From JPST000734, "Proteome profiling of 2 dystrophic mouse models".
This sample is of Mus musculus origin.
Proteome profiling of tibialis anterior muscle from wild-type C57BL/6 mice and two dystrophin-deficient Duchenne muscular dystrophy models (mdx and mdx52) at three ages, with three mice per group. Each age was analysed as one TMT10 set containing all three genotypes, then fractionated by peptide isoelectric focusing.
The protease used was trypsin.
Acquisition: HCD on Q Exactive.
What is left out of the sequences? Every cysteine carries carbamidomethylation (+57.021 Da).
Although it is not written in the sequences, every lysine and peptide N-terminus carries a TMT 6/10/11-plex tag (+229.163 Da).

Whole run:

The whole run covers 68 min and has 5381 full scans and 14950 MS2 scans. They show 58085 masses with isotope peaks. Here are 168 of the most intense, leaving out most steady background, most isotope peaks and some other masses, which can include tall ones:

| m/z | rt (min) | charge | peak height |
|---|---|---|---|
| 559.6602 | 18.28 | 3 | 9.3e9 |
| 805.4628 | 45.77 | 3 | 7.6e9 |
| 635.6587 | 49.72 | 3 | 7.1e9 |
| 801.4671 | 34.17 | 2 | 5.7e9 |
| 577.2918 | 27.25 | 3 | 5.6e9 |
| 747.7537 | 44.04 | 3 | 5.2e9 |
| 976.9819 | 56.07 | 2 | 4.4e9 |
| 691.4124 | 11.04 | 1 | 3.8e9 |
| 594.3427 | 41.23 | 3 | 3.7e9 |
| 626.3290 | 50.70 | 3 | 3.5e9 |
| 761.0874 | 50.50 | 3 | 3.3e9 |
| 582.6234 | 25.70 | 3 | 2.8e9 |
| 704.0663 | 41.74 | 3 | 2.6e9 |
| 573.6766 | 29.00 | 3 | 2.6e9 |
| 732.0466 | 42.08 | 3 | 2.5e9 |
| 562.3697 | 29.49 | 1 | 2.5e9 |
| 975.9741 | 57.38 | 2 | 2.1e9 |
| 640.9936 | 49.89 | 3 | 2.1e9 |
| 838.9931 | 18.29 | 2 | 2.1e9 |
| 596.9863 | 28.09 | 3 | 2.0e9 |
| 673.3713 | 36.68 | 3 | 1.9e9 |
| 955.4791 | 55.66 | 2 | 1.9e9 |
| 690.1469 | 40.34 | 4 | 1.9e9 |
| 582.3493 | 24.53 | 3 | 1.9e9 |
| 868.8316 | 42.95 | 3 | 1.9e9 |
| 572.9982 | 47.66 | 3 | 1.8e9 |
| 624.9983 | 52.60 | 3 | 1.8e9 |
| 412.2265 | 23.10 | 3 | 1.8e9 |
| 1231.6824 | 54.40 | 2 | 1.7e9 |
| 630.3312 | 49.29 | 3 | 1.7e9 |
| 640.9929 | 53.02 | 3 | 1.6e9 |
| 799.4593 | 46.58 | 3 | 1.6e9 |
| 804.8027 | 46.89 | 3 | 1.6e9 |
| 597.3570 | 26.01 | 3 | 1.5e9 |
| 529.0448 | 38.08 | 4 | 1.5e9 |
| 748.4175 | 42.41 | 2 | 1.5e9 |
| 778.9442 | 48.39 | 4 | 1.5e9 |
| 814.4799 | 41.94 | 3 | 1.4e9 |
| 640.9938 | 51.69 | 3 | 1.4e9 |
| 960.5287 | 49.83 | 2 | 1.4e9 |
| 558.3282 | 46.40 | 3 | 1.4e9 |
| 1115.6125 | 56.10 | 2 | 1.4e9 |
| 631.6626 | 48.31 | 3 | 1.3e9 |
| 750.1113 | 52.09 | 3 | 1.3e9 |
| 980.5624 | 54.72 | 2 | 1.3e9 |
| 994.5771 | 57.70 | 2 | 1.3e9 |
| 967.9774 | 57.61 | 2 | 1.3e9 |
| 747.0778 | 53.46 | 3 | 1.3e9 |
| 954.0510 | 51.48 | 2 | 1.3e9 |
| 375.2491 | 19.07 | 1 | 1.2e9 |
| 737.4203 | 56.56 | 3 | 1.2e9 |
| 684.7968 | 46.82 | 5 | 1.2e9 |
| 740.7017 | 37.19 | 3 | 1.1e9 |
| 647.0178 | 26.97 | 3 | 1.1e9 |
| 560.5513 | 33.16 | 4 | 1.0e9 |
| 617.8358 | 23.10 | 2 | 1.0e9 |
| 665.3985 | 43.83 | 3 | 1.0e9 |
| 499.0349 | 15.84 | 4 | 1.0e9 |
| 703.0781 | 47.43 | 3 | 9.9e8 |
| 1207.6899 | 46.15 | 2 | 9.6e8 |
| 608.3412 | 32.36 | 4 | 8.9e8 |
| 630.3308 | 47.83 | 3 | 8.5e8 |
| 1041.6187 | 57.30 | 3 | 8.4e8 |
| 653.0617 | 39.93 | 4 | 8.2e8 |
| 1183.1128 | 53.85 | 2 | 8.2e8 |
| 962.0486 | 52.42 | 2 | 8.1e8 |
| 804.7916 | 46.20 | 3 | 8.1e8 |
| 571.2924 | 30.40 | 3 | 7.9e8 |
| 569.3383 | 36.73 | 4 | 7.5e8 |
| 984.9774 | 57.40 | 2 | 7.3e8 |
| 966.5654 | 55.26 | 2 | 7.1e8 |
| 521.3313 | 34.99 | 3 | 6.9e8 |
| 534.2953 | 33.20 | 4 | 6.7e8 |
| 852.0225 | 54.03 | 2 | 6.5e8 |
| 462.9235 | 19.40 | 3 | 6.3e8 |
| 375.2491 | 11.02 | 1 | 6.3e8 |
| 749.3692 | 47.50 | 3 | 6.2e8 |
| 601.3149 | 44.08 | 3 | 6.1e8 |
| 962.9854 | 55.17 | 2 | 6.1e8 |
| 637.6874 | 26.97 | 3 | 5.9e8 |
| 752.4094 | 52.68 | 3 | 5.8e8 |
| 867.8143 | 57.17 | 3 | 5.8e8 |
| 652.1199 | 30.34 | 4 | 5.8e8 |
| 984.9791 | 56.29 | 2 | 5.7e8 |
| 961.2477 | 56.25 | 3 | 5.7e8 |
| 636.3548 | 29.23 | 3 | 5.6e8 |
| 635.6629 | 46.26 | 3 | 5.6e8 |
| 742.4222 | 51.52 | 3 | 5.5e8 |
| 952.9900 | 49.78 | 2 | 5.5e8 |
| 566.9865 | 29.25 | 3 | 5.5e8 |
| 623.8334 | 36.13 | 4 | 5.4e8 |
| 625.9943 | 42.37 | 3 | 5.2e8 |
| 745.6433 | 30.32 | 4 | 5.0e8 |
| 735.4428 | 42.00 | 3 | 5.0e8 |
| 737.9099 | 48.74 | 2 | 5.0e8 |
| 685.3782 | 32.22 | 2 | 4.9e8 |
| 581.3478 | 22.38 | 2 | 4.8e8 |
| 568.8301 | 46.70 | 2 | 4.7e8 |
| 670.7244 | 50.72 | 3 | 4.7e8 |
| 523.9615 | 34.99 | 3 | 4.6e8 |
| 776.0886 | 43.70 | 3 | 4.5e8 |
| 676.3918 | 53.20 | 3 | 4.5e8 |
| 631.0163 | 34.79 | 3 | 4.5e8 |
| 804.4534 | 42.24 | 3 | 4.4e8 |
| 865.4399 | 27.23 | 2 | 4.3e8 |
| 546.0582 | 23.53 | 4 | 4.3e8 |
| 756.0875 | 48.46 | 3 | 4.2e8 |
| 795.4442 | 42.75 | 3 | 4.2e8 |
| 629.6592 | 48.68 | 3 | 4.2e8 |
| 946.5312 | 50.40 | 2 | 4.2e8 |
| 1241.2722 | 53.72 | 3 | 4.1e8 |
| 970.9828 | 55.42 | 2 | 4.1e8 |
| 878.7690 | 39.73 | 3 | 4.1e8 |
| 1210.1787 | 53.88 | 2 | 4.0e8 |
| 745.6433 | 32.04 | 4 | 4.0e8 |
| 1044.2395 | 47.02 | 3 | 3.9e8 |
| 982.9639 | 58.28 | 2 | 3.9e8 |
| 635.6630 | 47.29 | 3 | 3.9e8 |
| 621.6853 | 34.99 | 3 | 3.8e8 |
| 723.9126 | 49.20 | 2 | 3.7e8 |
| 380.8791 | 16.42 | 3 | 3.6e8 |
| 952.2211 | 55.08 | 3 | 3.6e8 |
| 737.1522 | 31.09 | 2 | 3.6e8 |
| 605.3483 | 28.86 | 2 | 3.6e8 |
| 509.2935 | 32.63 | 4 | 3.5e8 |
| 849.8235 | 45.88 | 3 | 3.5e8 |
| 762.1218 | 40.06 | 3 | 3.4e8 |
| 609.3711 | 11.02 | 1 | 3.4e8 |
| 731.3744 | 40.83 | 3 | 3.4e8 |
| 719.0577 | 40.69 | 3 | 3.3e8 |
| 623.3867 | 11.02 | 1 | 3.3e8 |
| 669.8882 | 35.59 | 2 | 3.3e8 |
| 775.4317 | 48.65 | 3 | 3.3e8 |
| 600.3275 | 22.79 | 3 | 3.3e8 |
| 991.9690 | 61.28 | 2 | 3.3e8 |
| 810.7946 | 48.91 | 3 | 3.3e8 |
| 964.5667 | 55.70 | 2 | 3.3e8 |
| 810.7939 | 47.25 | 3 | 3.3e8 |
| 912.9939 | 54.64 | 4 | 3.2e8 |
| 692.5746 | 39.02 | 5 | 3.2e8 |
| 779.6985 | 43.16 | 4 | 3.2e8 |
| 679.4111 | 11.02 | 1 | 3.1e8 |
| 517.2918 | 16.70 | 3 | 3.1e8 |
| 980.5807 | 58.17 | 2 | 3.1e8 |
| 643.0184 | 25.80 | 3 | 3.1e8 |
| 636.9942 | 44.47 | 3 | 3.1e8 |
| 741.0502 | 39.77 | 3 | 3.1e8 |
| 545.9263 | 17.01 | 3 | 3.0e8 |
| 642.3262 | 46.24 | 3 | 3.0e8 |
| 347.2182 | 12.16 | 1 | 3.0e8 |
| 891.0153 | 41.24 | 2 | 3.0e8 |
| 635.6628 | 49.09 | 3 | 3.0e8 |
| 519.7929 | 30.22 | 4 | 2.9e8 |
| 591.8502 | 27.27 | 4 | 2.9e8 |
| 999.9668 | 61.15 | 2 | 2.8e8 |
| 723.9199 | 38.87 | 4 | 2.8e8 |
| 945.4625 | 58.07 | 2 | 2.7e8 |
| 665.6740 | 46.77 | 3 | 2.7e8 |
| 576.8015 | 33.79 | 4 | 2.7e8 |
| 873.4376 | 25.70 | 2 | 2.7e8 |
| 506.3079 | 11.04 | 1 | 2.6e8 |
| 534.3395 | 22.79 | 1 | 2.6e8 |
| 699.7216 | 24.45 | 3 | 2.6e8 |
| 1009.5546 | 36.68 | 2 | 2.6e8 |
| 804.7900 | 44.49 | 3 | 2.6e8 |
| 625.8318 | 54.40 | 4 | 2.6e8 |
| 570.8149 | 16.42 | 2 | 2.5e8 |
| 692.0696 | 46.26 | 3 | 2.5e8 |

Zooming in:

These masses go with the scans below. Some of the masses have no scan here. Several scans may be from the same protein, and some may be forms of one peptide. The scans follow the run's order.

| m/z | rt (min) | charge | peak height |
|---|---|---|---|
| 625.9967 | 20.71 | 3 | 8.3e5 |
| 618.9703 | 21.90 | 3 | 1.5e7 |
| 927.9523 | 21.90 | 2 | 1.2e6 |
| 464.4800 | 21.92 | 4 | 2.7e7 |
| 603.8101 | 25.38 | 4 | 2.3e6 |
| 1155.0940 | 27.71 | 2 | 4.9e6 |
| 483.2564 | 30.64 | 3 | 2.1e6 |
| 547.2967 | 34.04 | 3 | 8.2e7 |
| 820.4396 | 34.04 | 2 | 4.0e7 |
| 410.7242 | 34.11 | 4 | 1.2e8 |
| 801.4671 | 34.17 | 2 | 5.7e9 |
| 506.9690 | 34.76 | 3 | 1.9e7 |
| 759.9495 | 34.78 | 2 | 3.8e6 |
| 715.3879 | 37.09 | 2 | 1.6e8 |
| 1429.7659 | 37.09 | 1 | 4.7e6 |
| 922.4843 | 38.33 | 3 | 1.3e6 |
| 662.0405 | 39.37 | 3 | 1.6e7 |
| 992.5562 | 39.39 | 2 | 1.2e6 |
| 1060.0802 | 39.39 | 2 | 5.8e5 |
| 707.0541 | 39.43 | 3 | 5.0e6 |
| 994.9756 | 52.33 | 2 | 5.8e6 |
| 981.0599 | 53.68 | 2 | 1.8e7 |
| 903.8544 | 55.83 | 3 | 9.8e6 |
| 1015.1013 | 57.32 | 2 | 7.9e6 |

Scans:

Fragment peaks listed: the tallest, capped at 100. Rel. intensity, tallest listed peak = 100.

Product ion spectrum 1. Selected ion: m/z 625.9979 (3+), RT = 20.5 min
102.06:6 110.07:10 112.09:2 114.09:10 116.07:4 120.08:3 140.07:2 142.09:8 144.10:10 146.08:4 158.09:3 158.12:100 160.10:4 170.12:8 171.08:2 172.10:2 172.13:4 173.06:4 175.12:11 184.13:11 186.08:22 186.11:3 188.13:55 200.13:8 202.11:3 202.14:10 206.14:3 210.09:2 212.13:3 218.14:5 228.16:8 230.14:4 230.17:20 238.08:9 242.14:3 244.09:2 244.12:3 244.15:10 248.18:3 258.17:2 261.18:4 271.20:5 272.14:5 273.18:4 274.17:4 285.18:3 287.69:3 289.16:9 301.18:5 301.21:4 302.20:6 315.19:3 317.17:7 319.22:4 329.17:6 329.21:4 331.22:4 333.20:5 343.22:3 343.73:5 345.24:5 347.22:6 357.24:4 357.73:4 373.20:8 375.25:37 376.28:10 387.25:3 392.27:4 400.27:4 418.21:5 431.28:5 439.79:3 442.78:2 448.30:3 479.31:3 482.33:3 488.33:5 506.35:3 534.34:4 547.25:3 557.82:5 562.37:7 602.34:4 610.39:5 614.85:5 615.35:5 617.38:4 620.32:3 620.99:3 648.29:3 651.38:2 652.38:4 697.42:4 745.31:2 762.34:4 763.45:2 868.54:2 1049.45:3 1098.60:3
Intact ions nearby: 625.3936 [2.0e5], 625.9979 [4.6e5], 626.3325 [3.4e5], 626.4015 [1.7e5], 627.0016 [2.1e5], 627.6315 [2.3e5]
Peak assignments: 175.12: y1, 289.16: y2, 418.21: y3, 547.25: y4, 648.29: y5, 762.34: y6, 1049.45: y9, 357.73: b4²⁺, 442.78: b6²⁺, 557.82: b8²⁺, 614.85: b9²⁺, 158.09: y1-NH3, 272.14: y2-NH3, 745.31: y6-NH3, 482.33: b2-NH3, 610.39: b3-NH3, 697.42: b4-NH3, 620.32: precursor-NH3³⁺, 102.06: imm. E, 112.09: imm. R-NH3, 230.17: intact tag, 615.35: b9²⁺ 13C
Match: RLQSIGTENTEENR
Posterior probability: 90%
Source protein: Fructose-bisphosphate aldolase A (Aldoa, P05064)

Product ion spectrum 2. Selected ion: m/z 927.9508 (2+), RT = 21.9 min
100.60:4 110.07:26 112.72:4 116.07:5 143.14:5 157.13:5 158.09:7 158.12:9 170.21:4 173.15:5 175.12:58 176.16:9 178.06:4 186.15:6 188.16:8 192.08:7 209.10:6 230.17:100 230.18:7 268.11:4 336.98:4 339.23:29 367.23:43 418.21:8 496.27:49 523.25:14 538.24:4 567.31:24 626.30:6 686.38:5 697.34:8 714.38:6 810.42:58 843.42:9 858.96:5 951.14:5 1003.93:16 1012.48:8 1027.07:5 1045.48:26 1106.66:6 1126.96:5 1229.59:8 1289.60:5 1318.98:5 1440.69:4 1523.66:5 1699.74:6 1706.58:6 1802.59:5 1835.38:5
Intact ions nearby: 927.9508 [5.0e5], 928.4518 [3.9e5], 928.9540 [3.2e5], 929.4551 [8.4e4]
Peak assignments: 175.12: y1, 418.21: y3, 626.30: y5, 697.34: y6, 810.42: y7, 1012.48: y9, 367.23: b1, 496.27: b2, 567.31: b3, 714.38: b4, 843.42: b5, 1045.48: b7, 523.25: b7²⁺, 1229.59: b9, 158.09: y1-NH3, 538.24: y4-NH3, 339.23: a1, 686.38: a4, 209.10: int(AH), 110.07: imm. H, 230.17: intact tag
Match: HEAFESDLAAHQDR
Posterior probability: 99%
Source protein: Alpha-actinin-3 (Actn3, O88990) (or a close relative)

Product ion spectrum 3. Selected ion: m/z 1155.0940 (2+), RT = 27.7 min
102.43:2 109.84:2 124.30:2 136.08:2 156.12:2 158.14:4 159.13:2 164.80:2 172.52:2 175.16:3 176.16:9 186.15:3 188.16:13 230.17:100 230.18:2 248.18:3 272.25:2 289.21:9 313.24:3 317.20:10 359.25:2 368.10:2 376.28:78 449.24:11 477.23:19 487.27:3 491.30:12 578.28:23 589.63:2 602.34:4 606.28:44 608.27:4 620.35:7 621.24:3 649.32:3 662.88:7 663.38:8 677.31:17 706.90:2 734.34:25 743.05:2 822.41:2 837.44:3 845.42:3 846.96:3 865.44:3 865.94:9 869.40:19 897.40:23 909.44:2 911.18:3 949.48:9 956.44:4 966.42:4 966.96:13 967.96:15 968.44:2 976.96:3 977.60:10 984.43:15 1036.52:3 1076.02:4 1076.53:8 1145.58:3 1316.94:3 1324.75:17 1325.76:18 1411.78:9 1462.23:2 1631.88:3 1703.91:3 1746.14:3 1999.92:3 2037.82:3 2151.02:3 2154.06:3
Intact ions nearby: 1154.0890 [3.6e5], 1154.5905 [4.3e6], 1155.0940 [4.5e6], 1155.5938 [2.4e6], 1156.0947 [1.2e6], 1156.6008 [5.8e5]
Peak assignments: 376.28: y1, 491.30: y2, 620.35: y3, 977.60: y4, 1324.75: y7, 662.88: y7²⁺, 1411.78: y8, 1631.88: y10, 317.20: b1, 477.23: b2, 606.28: b3, 677.31: b4, 734.34: b5, 897.40: b6, 984.43: b7, 909.44: b12²⁺, 966.96: b13²⁺, 359.25: y1-NH3, 602.34: y3-H2O, 966.42: b7-H2O, 289.21: a1, 449.24: a2, 578.28: a3, 649.32: a4, 869.40: a6, 956.44: a7, 1145.58: precursor-H2O²⁺, 949.48: int(PSYKED), 136.08: imm. Y, 230.17: intact tag, 663.38: y7²⁺ 13C, 1325.76: y7 13C
Match: SCEAGYSPSYKEDK picked at isotope +1
Posterior probability: 99%
Source protein: Cathepsin B (Ctsb, P10605)

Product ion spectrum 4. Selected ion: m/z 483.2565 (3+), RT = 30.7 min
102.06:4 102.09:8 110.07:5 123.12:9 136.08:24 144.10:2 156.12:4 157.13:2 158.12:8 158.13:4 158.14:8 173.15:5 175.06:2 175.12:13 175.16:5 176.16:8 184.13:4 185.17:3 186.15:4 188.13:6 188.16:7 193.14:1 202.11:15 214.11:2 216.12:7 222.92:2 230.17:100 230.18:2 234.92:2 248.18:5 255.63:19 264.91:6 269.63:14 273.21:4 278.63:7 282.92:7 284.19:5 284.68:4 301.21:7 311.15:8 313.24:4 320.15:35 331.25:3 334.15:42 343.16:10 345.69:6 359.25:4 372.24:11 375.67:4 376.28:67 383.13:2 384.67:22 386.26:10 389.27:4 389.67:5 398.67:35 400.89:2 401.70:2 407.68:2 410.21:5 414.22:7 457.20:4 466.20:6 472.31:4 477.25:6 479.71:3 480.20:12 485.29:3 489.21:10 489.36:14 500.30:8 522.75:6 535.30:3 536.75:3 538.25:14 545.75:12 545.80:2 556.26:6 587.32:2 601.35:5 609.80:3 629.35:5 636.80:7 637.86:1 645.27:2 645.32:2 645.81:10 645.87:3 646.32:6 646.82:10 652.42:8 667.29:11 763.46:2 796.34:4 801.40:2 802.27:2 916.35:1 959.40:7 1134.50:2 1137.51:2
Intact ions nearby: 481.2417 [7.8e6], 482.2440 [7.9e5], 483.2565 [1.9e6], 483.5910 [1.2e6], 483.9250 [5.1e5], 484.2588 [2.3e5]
Peak assignments: 376.28: y1, 489.36: y2, 652.42: y3, 301.21: b1, 372.24: b2, 500.30: b3, 667.29: b4, 796.34: b5, 959.40: b6, 359.25: y1-NH3, 763.46: y4-H2O, 273.21: a1, 472.31: a3, 477.25: precursor-H2O³⁺, 102.06: imm. E, 136.08: imm. Y, 230.17: intact tag
Match: AAQEEYIK plus a calcium ion in place of two protons (+37.947 Da), site not determined
Posterior probability: 90%
Source protein: Fructose-bisphosphate aldolase A (Aldoa, P05064)

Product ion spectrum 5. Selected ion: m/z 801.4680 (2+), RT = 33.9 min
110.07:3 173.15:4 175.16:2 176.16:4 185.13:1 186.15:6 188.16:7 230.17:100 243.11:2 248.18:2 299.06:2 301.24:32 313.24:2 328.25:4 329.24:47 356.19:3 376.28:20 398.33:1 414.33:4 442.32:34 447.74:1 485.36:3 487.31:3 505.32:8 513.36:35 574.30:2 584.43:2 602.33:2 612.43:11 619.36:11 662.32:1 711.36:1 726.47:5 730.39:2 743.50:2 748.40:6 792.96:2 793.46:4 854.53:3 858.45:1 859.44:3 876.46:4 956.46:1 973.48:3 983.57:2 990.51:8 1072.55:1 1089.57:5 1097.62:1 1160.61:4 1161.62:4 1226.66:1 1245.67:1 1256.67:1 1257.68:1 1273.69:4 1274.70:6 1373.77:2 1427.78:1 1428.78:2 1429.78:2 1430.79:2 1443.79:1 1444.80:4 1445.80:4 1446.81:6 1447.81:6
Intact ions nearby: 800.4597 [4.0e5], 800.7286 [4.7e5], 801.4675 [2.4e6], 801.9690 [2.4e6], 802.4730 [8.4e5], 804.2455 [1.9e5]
Peak assignments: 376.28: y1, 505.32: y2, 619.36: y3, 748.40: y4, 876.46: y5, 990.51: y6, 1089.57: y7, 1160.61: y8, 1273.69: y9, 329.24: b1, 442.32: b2, 513.36: b3, 612.43: b4, 726.47: b5, 854.53: b6, 983.57: b7, 1097.62: b8, 1226.66: b9, 487.31: y2-H2O, 602.33: y3-NH3, 730.39: y4-H2O, 858.45: y5-H2O, 859.44: y5-NH3, 973.48: y6-NH3, 1072.55: y7-NH3, 1256.67: y9-NH3, 301.24: a1, 414.33: a2, 485.36: a3, 584.43: a4, 792.96: precursor-NH3²⁺, 185.13: int(LA), 243.11: int(NQ), 230.17: intact tag, 793.46: precursor-NH3²⁺ 13C, 1161.62: y8 13C, 1257.68: y9-NH3 13C, 1274.70: y9 13C
Match: VLAVNQENEK
Posterior probability: 99%
Source protein: Alpha-actinin-3 (Actn3, O88990)

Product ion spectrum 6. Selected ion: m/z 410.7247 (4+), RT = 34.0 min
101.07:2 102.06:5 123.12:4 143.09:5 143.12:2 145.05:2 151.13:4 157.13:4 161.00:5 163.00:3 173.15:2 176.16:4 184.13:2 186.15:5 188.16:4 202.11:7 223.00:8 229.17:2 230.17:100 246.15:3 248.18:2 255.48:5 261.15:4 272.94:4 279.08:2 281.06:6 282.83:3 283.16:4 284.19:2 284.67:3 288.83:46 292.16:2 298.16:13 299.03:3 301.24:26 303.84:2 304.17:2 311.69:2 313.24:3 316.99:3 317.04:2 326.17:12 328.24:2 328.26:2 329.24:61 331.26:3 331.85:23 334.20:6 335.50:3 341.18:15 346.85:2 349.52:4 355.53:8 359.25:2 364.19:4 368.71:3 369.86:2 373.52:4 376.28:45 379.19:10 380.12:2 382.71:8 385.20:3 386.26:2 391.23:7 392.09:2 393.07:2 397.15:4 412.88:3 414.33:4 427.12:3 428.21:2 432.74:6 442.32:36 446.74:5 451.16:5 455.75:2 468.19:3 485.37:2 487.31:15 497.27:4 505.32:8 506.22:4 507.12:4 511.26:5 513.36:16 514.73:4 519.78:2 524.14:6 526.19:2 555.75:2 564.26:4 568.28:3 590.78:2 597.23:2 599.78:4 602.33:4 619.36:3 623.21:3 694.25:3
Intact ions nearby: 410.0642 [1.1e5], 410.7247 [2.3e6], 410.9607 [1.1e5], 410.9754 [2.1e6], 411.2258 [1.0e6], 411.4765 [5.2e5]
Compared with scan 5, the neutral mass is about 37.95 Da heavier. Recurring here: that scan's b1, b2, b3, y1, y2 and y3.
Peak assignments: 376.28: y1, 505.32: y2, 619.36: y3, 514.73: y6²⁺, 564.26: y7²⁺, 599.78: y8²⁺, 329.24: b1, 442.32: b2, 513.36: b3, 359.25: y1-NH3, 487.31: y2-H2O, 602.33: y3-NH3, 506.22: y6-NH3²⁺, 555.75: y7-NH3²⁺, 590.78: y8-H2O²⁺, 301.24: a1, 414.33: a2, 485.37: a3, 524.14: int(NQE[Cation:Ca]N), 101.07: imm. Q, 102.06: imm. E, 230.17: intact tag
Match: VLAVNQENEK with a calcium ion in place of two protons (+37.947 Da) (unlocalised)
Posterior probability: 90%
Source protein: Alpha-actinin-3 (Actn3, O88990)

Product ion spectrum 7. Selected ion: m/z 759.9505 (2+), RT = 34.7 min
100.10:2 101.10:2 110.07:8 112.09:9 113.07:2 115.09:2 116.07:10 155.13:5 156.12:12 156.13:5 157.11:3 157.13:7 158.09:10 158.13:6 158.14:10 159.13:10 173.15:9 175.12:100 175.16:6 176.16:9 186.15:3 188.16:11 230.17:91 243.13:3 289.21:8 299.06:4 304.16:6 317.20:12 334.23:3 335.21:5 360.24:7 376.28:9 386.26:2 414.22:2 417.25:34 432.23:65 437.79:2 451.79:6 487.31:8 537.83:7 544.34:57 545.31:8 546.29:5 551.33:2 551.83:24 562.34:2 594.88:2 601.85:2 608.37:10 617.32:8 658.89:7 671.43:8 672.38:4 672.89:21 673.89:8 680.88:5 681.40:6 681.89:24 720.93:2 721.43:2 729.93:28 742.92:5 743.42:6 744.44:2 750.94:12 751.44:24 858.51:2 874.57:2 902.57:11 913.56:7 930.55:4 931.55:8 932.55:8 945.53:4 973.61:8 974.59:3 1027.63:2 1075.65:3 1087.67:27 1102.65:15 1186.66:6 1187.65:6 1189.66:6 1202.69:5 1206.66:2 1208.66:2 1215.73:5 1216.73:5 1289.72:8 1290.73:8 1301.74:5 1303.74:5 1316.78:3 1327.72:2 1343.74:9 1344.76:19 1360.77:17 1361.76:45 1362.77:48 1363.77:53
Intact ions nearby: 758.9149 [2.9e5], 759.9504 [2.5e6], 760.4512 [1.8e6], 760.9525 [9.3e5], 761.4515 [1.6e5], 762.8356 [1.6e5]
Peak assignments: 175.12: y1, 304.16: y2, 417.25: y3, 546.29: y4, 617.32: y5, 974.59: y6, 1087.67: y7, 544.34: y7²⁺, 1202.69: y8, 601.85: y8²⁺, 317.20: b1, 432.23: b2, 545.31: b3, 902.57: b4, 451.79: b4²⁺, 973.61: b5, 487.31: b5²⁺, 1102.65: b6, 551.83: b6²⁺, 1215.73: b7, 608.37: b7²⁺, 672.89: b8²⁺, 157.11: y1-H2O, 158.09: y1-NH3, 414.22: b2-H2O, 289.21: a1, 874.57: a4, 750.94: precursor-H2O²⁺, 751.44: precursor-NH3²⁺, 243.13: int(EL), 671.43: int(LKAE), 112.09: imm. R-NH3, 230.17: intact tag, 1216.73: b7 13C
Match: SDLKAELER
Posterior probability: 99%
Source protein: Cytoplasmic dynein 1 intermediate chain 2 (Dync1i2, O88487) (or a close relative)

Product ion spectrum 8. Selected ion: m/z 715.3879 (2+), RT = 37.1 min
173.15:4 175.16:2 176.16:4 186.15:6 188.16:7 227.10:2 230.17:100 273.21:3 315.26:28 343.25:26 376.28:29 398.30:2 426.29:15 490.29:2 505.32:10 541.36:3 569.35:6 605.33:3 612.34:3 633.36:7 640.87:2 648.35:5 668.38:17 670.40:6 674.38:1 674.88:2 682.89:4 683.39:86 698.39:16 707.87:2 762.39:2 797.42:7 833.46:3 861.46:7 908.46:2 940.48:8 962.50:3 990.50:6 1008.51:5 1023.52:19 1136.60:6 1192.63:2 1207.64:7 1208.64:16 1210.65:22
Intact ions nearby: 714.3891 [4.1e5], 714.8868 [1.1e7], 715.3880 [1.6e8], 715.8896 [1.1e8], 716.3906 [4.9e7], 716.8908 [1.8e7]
Peak assignments: 376.28: y1, 505.32: y2, 668.38: y3, 797.42: y4, 940.48: y5, 343.25: b1, 490.29: b2, 762.39: b4, 1023.52: y6-CH4SO, 426.29: b2-CH4SO, 569.35: b3-CH4SO, 698.39: b4-CH4SO, 861.46: b5-CH4SO, 990.50: b6-CH4SO, 315.26: a1, 683.39: precursor-CH4SO²⁺, 230.17: intact tag
Match: LM[Oxidation]E[Methyl]EYEK
Posterior probability: 90%
Source protein: Alpha-actinin-3 (Actn3, O88990)

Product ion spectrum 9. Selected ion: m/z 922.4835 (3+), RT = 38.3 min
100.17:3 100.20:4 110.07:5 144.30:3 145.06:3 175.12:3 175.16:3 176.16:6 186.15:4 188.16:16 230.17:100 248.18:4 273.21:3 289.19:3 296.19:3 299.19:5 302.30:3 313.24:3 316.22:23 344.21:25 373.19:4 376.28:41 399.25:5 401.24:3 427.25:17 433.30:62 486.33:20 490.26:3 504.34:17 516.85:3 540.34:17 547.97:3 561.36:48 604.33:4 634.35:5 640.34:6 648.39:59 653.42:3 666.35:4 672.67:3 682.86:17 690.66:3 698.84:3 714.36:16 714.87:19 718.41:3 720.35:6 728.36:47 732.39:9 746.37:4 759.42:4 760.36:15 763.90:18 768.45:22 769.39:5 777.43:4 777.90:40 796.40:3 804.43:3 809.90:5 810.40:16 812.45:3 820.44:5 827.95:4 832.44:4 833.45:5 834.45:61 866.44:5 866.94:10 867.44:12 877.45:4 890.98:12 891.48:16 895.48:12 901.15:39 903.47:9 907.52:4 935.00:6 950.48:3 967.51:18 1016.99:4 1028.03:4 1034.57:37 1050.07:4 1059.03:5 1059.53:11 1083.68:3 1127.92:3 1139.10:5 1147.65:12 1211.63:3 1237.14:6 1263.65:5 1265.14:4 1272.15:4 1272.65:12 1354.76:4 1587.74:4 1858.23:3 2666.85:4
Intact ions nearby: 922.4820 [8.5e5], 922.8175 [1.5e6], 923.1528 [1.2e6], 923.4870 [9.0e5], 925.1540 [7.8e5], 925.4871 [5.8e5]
Peak assignments: 376.28: y1, 433.30: y2, 504.34: y3, 561.36: y4, 648.39: y5, 777.43: y6, 834.45: y7, 1034.57: y9, 1147.65: y10, 967.51: y16²⁺, 344.21: b1, 604.33: b3, 832.44: b5, 760.36: b10²⁺, 809.90: b11²⁺, 866.44: b12²⁺, 1059.53: b16²⁺, 486.33: y3-H2O, 759.42: y6-H2O, 903.47: y8-H2O, 427.25: b2-CH4SO, 540.34: b3-CH4SO, 653.42: b4-CH4SO, 768.45: b5-CH4SO, 316.22: a1, 901.15: precursor-CH4SO³⁺, 373.19: int(CVI), 230.17: intact tag, 866.94: b12²⁺ 13C, 867.44: b12²⁺ 13C2
Match: NM[Oxidation]IIDRENQCVIISGESGAGK
Posterior probability: 99%
Source protein: Unconventional myosin-Ie (Myo1e, E9Q634)

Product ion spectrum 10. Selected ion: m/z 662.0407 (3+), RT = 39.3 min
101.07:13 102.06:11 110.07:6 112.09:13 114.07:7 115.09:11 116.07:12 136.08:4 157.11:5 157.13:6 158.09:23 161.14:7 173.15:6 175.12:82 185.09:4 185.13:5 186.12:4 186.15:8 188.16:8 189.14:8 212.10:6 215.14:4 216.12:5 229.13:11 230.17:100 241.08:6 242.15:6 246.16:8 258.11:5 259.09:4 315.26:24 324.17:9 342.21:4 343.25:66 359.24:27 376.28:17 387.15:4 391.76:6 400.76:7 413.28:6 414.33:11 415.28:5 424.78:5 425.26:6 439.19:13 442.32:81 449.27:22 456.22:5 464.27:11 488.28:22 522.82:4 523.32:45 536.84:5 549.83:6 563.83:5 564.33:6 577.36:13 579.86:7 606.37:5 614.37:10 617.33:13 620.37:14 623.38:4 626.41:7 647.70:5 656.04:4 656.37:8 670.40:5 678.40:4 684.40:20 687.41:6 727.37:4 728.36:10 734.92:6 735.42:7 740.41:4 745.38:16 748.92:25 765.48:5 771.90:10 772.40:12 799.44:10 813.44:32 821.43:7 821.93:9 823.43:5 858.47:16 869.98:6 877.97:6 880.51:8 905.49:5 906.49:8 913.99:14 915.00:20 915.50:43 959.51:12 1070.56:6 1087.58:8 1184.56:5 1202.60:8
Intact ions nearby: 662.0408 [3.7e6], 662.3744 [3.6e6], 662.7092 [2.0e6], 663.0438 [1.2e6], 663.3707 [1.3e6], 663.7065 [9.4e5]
Peak assignments: 175.12: y1, 246.16: y2, 359.24: y3, 488.28: y4, 617.33: y5, 745.38: y6, 858.47: y7, 959.51: y8, 1087.58: y9, 1202.60: y10, 771.90: y13²⁺, 821.43: y14²⁺, 343.25: b1, 442.32: b2, 626.41: b4, 391.76: b5²⁺, 449.27: b6²⁺, 563.83: b8²⁺, 620.37: b9²⁺, 684.40: b10²⁺, 748.92: b11²⁺, 813.44: b12²⁺, 869.98: b13²⁺, 157.11: y1-H2O, 158.09: y1-NH3, 229.13: y2-NH3, 342.21: y3-NH3, 727.37: y6-H2O, 728.36: y6-NH3, 1070.56: y9-NH3, 765.48: b5-NH3, 880.51: b6-NH3, 740.41: b11-NH3²⁺, 315.26: a1, 414.33: a2, 656.04: precursor-H2O³⁺, 656.37: precursor-NH3³⁺, 157.13: int(LA-CO), 185.09: int(PS), 185.13: int(LA), 215.14: int(TL), 241.08: int(EE-H2O), 242.15: int(LQ), 258.11: int(QE), 259.09: int(EE), 387.15: int(QEE), 456.22: int(PSRD), 101.07: imm. Q, 102.06: imm. E, 112.09: imm. R-NH3, 230.17: intact tag, 564.33: b8²⁺ 13C, 772.40: y13²⁺ 13C, 821.93: y14²⁺ 13C
Match: LVPSRDQTLQEELAR
Posterior probability: 99%
Source protein: Alpha-actinin-3 (Actn3, O88990)

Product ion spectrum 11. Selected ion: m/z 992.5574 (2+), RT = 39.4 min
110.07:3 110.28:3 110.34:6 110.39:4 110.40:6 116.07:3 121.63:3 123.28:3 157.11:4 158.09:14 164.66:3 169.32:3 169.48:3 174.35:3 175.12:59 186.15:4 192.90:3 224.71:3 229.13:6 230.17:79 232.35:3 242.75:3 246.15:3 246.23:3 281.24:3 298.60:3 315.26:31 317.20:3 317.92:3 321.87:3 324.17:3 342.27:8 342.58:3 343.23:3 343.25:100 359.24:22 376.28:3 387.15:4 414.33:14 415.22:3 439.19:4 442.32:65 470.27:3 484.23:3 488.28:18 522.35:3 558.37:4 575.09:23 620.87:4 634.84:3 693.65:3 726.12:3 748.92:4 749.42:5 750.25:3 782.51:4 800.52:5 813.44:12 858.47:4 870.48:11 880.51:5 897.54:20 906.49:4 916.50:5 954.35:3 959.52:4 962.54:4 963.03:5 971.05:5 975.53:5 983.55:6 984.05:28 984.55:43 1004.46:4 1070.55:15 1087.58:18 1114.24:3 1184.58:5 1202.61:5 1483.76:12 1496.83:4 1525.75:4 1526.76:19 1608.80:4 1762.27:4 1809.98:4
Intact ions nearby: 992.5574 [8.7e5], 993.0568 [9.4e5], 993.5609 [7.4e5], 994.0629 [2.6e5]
The same neutral mass as scan 10, in a different charge state and at about the same time. Recurring here: scan 10's y1, y2, y3, y4, y7, y8, y9 and y10.
Peak assignments: 175.12: y1, 246.15: y2, 359.24: y3, 488.28: y4, 858.47: y7, 959.52: y8, 1087.58: y9, 1202.61: y10, 343.25: b1, 442.32: b2, 782.51: b5, 897.54: b6, 1496.83: b11, 748.92: b11²⁺, 813.44: b12²⁺, 1809.98: b14, 157.11: y1-H2O, 158.09: y1-NH3, 229.13: y2-NH3, 470.27: y4-H2O, 1070.55: y9-NH3, 1525.75: y13-NH3, 880.51: b6-NH3, 315.26: a1, 414.33: a2, 983.55: precursor-H2O²⁺, 984.05: precursor-NH3²⁺, 387.15: int(QEE), 230.17: intact tag, 749.42: b11²⁺ 13C, 984.55: precursor-NH3²⁺ 13C
Match: LVPSRDQTLQEELAR
Posterior probability: 99%
Source protein: Alpha-actinin-3 (Actn3, O88990)

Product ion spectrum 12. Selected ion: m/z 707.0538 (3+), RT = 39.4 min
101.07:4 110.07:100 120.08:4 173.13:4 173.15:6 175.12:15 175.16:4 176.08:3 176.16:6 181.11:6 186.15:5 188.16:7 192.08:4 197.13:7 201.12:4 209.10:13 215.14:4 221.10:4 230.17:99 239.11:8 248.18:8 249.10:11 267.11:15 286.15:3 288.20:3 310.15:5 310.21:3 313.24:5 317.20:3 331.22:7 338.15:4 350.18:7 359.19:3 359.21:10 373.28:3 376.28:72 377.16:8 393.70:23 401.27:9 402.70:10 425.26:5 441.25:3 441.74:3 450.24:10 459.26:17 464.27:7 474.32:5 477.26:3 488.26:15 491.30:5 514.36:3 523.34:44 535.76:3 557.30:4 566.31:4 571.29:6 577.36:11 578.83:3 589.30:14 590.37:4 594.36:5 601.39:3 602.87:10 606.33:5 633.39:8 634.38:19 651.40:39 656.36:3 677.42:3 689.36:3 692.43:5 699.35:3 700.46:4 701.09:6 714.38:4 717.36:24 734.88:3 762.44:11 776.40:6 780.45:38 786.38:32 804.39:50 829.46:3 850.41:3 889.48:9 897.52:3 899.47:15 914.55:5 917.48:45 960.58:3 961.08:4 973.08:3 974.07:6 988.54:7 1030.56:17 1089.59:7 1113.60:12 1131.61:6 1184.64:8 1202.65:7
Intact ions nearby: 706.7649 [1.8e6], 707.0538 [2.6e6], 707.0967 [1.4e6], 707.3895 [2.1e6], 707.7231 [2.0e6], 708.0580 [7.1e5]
Peak assignments: 376.28: y1, 523.34: y2, 651.40: y3, 780.45: y4, 459.26: y5²⁺, 988.54: y6, 1089.59: y7, 359.21: b1, 488.26: b2, 589.30: b3, 717.36: b4, 804.39: b5, 917.48: b6, 1030.56: b7, 1131.61: b8, 1202.65: b9, 734.88: b11²⁺, 633.39: y3-H2O, 634.38: y3-NH3, 762.44: y4-H2O, 571.29: b3-H2O, 699.35: b4-H2O, 786.38: b5-H2O, 899.47: b6-H2O, 1113.60: b8-H2O, 1184.64: b9-H2O, 331.22: a1, 689.36: a4, 776.40: a5, 889.48: a6, 173.13: int(SL-CO), 181.11: int(AH-CO), 197.13: int(LT-H2O), 201.12: int(SL), 209.10: int(AH), 215.14: int(LT), 239.11: int(HE-CO), 249.10: int(HE-H2O), 267.11: int(HE), 310.15: int(TAH), 338.15: int(AHE), 101.07: imm. Q, 110.07: imm. H, 120.08: imm. F, 230.17: intact tag
Match: EETQSLLTAHEQFK
Posterior probability: 99%
Source protein: Alpha-actinin-3 (Actn3, O88990)

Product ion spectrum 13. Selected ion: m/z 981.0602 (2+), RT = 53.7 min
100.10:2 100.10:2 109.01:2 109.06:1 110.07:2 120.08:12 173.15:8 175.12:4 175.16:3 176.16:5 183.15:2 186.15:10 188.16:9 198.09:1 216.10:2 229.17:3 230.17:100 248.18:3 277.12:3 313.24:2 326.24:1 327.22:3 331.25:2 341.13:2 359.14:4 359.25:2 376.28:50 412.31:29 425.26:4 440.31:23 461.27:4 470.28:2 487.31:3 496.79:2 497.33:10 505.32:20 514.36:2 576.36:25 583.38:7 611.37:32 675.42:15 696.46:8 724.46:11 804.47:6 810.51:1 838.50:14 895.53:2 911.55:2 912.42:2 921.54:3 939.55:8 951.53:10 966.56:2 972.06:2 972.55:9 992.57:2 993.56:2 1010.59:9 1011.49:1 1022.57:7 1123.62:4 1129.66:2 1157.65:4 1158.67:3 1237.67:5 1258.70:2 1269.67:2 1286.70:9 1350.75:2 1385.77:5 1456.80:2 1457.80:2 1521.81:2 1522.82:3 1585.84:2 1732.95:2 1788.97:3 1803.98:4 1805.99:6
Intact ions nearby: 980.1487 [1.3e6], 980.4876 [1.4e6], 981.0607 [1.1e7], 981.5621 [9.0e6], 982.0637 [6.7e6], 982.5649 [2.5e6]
Peak assignments: 376.28: y1, 505.32: y2, 576.36: y3, 675.42: y4, 804.47: y5, 951.53: y6, 1022.57: y7, 1123.62: y8, 1237.67: y9, 1350.75: y10, 1521.81: y12, 327.22: b1, 440.31: b2, 497.33: b3, 611.37: b4, 724.46: b5, 838.50: b6, 939.55: b7, 1010.59: b8, 1157.65: b9, 1286.70: b10, 1385.77: b11, 1456.80: b12, 1585.84: b13, 359.25: y1-NH3, 487.31: y2-H2O, 921.54: b7-H2O, 992.57: b8-H2O, 993.56: b8-NH3, 1269.67: b10-NH3, 412.31: a2, 583.38: a4, 696.46: a5, 810.51: a6, 911.55: a7, 1129.66: a9, 1258.70: a10, 972.06: precursor-H2O²⁺, 972.55: precursor-NH3²⁺, 198.09: int(NT-H2O), 216.10: int(NT), 277.12: int(FE), 120.08: imm. F, 230.17: intact tag, 1457.80: b12 13C, 1522.82: y12 13C
Match: PIGNLNTAFEVAEK
Posterior probability: 99%
Source protein: Alpha-actinin-3 (Actn3, O88990)

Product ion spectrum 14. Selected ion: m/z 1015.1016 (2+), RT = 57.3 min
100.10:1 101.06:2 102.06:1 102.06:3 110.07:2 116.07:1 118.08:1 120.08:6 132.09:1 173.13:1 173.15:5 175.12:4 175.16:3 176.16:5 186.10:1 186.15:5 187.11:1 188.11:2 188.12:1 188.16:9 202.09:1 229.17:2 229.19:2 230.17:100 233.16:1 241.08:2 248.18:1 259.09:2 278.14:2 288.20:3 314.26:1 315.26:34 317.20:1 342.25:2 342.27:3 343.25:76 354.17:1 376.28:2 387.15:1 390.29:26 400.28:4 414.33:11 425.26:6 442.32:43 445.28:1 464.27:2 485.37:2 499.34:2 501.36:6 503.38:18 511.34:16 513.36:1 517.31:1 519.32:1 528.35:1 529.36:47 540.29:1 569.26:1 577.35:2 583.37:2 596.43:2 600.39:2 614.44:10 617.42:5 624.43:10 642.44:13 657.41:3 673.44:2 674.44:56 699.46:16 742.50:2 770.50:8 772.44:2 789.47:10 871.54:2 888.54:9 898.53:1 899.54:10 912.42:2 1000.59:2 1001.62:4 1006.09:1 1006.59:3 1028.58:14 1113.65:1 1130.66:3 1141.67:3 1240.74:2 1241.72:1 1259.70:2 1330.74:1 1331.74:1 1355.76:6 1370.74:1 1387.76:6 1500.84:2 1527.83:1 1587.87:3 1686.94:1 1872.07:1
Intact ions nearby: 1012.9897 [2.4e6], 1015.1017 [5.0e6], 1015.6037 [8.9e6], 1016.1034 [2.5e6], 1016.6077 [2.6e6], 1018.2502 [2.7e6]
Peak assignments: nothing assigned
Match: no confident match

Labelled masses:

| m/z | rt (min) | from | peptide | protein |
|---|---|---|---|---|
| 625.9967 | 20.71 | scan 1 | RLQSIGTENTEENR | Aldoa |
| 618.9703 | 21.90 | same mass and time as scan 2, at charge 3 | HEAFESDLAAHQDR | Actn3 (or a close relative) |
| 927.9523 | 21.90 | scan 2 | HEAFESDLAAHQDR | Actn3 (or a close relative) |
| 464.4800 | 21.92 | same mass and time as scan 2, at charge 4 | HEAFESDLAAHQDR | Actn3 (or a close relative) |
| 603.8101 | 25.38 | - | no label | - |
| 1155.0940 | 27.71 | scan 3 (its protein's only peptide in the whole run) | SCEAGYSPSYKEDK picked at isotope +1 | Ctsb (rests on one peptide) |
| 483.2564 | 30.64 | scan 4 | AAQEEYIK plus a calcium ion in place of two protons (+37.947 Da), site not determined | Aldoa |
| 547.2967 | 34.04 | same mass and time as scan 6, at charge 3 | VLAVNQENEK plus a calcium ion in place of two protons (+37.947 Da), site not determined | Actn3 |
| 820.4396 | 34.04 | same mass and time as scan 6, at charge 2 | VLAVNQENEK plus a calcium ion in place of two protons (+37.947 Da), site not determined | Actn3 |
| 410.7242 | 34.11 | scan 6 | VLAVNQENEK with a calcium ion in place of two protons (+37.947 Da); the site is not settled | Actn3 |
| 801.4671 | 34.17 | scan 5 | VLAVNQENEK | Actn3 |
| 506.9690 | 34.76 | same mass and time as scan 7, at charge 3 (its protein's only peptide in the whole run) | SDLKAELER | Dync1i2 (or a close relative) (rests on one peptide) |
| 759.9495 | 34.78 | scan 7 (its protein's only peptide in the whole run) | SDLKAELER | Dync1i2 (or a close relative) (rests on one peptide) |
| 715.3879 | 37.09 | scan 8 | LM[Oxidation]E[Methyl]EYEK | Actn3 |
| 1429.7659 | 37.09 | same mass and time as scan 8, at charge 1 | LM[Oxidation]E[Methyl]EYEK | Actn3 |
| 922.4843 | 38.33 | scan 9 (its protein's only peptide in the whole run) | NM[Oxidation]IIDRENQCVIISGESGAGK | Myo1e (rests on one peptide) |
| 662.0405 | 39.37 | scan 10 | LVPSRDQTLQEELAR | Actn3 |
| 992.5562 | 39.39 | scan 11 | LVPSRDQTLQEELAR | Actn3 |
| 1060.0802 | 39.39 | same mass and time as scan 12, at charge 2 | EETQSLLTAHEQFK | Actn3 |
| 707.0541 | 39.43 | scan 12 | EETQSLLTAHEQFK | Actn3 |
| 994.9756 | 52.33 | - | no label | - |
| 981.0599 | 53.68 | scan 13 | PIGNLNTAFEVAEK | Actn3 |
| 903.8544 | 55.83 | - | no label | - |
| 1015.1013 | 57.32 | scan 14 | no label | - |

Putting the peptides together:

- Scans 1 and 4: 2 peptides of Fructose-bisphosphate aldolase A (Aldoa, P05064). These scans cover residues 43-56 and 323-330 of its 364 residues.
- Scans 2, 5, 6, 8, 10, 11, 12 and 13: 6 peptides of Alpha-actinin-3 (Actn3, O88990). These scans cover residues 214-227, 278-294, 450-463, 555-568 and 623-637 of its 900 residues. 1 of the peptides could also come from a close relative.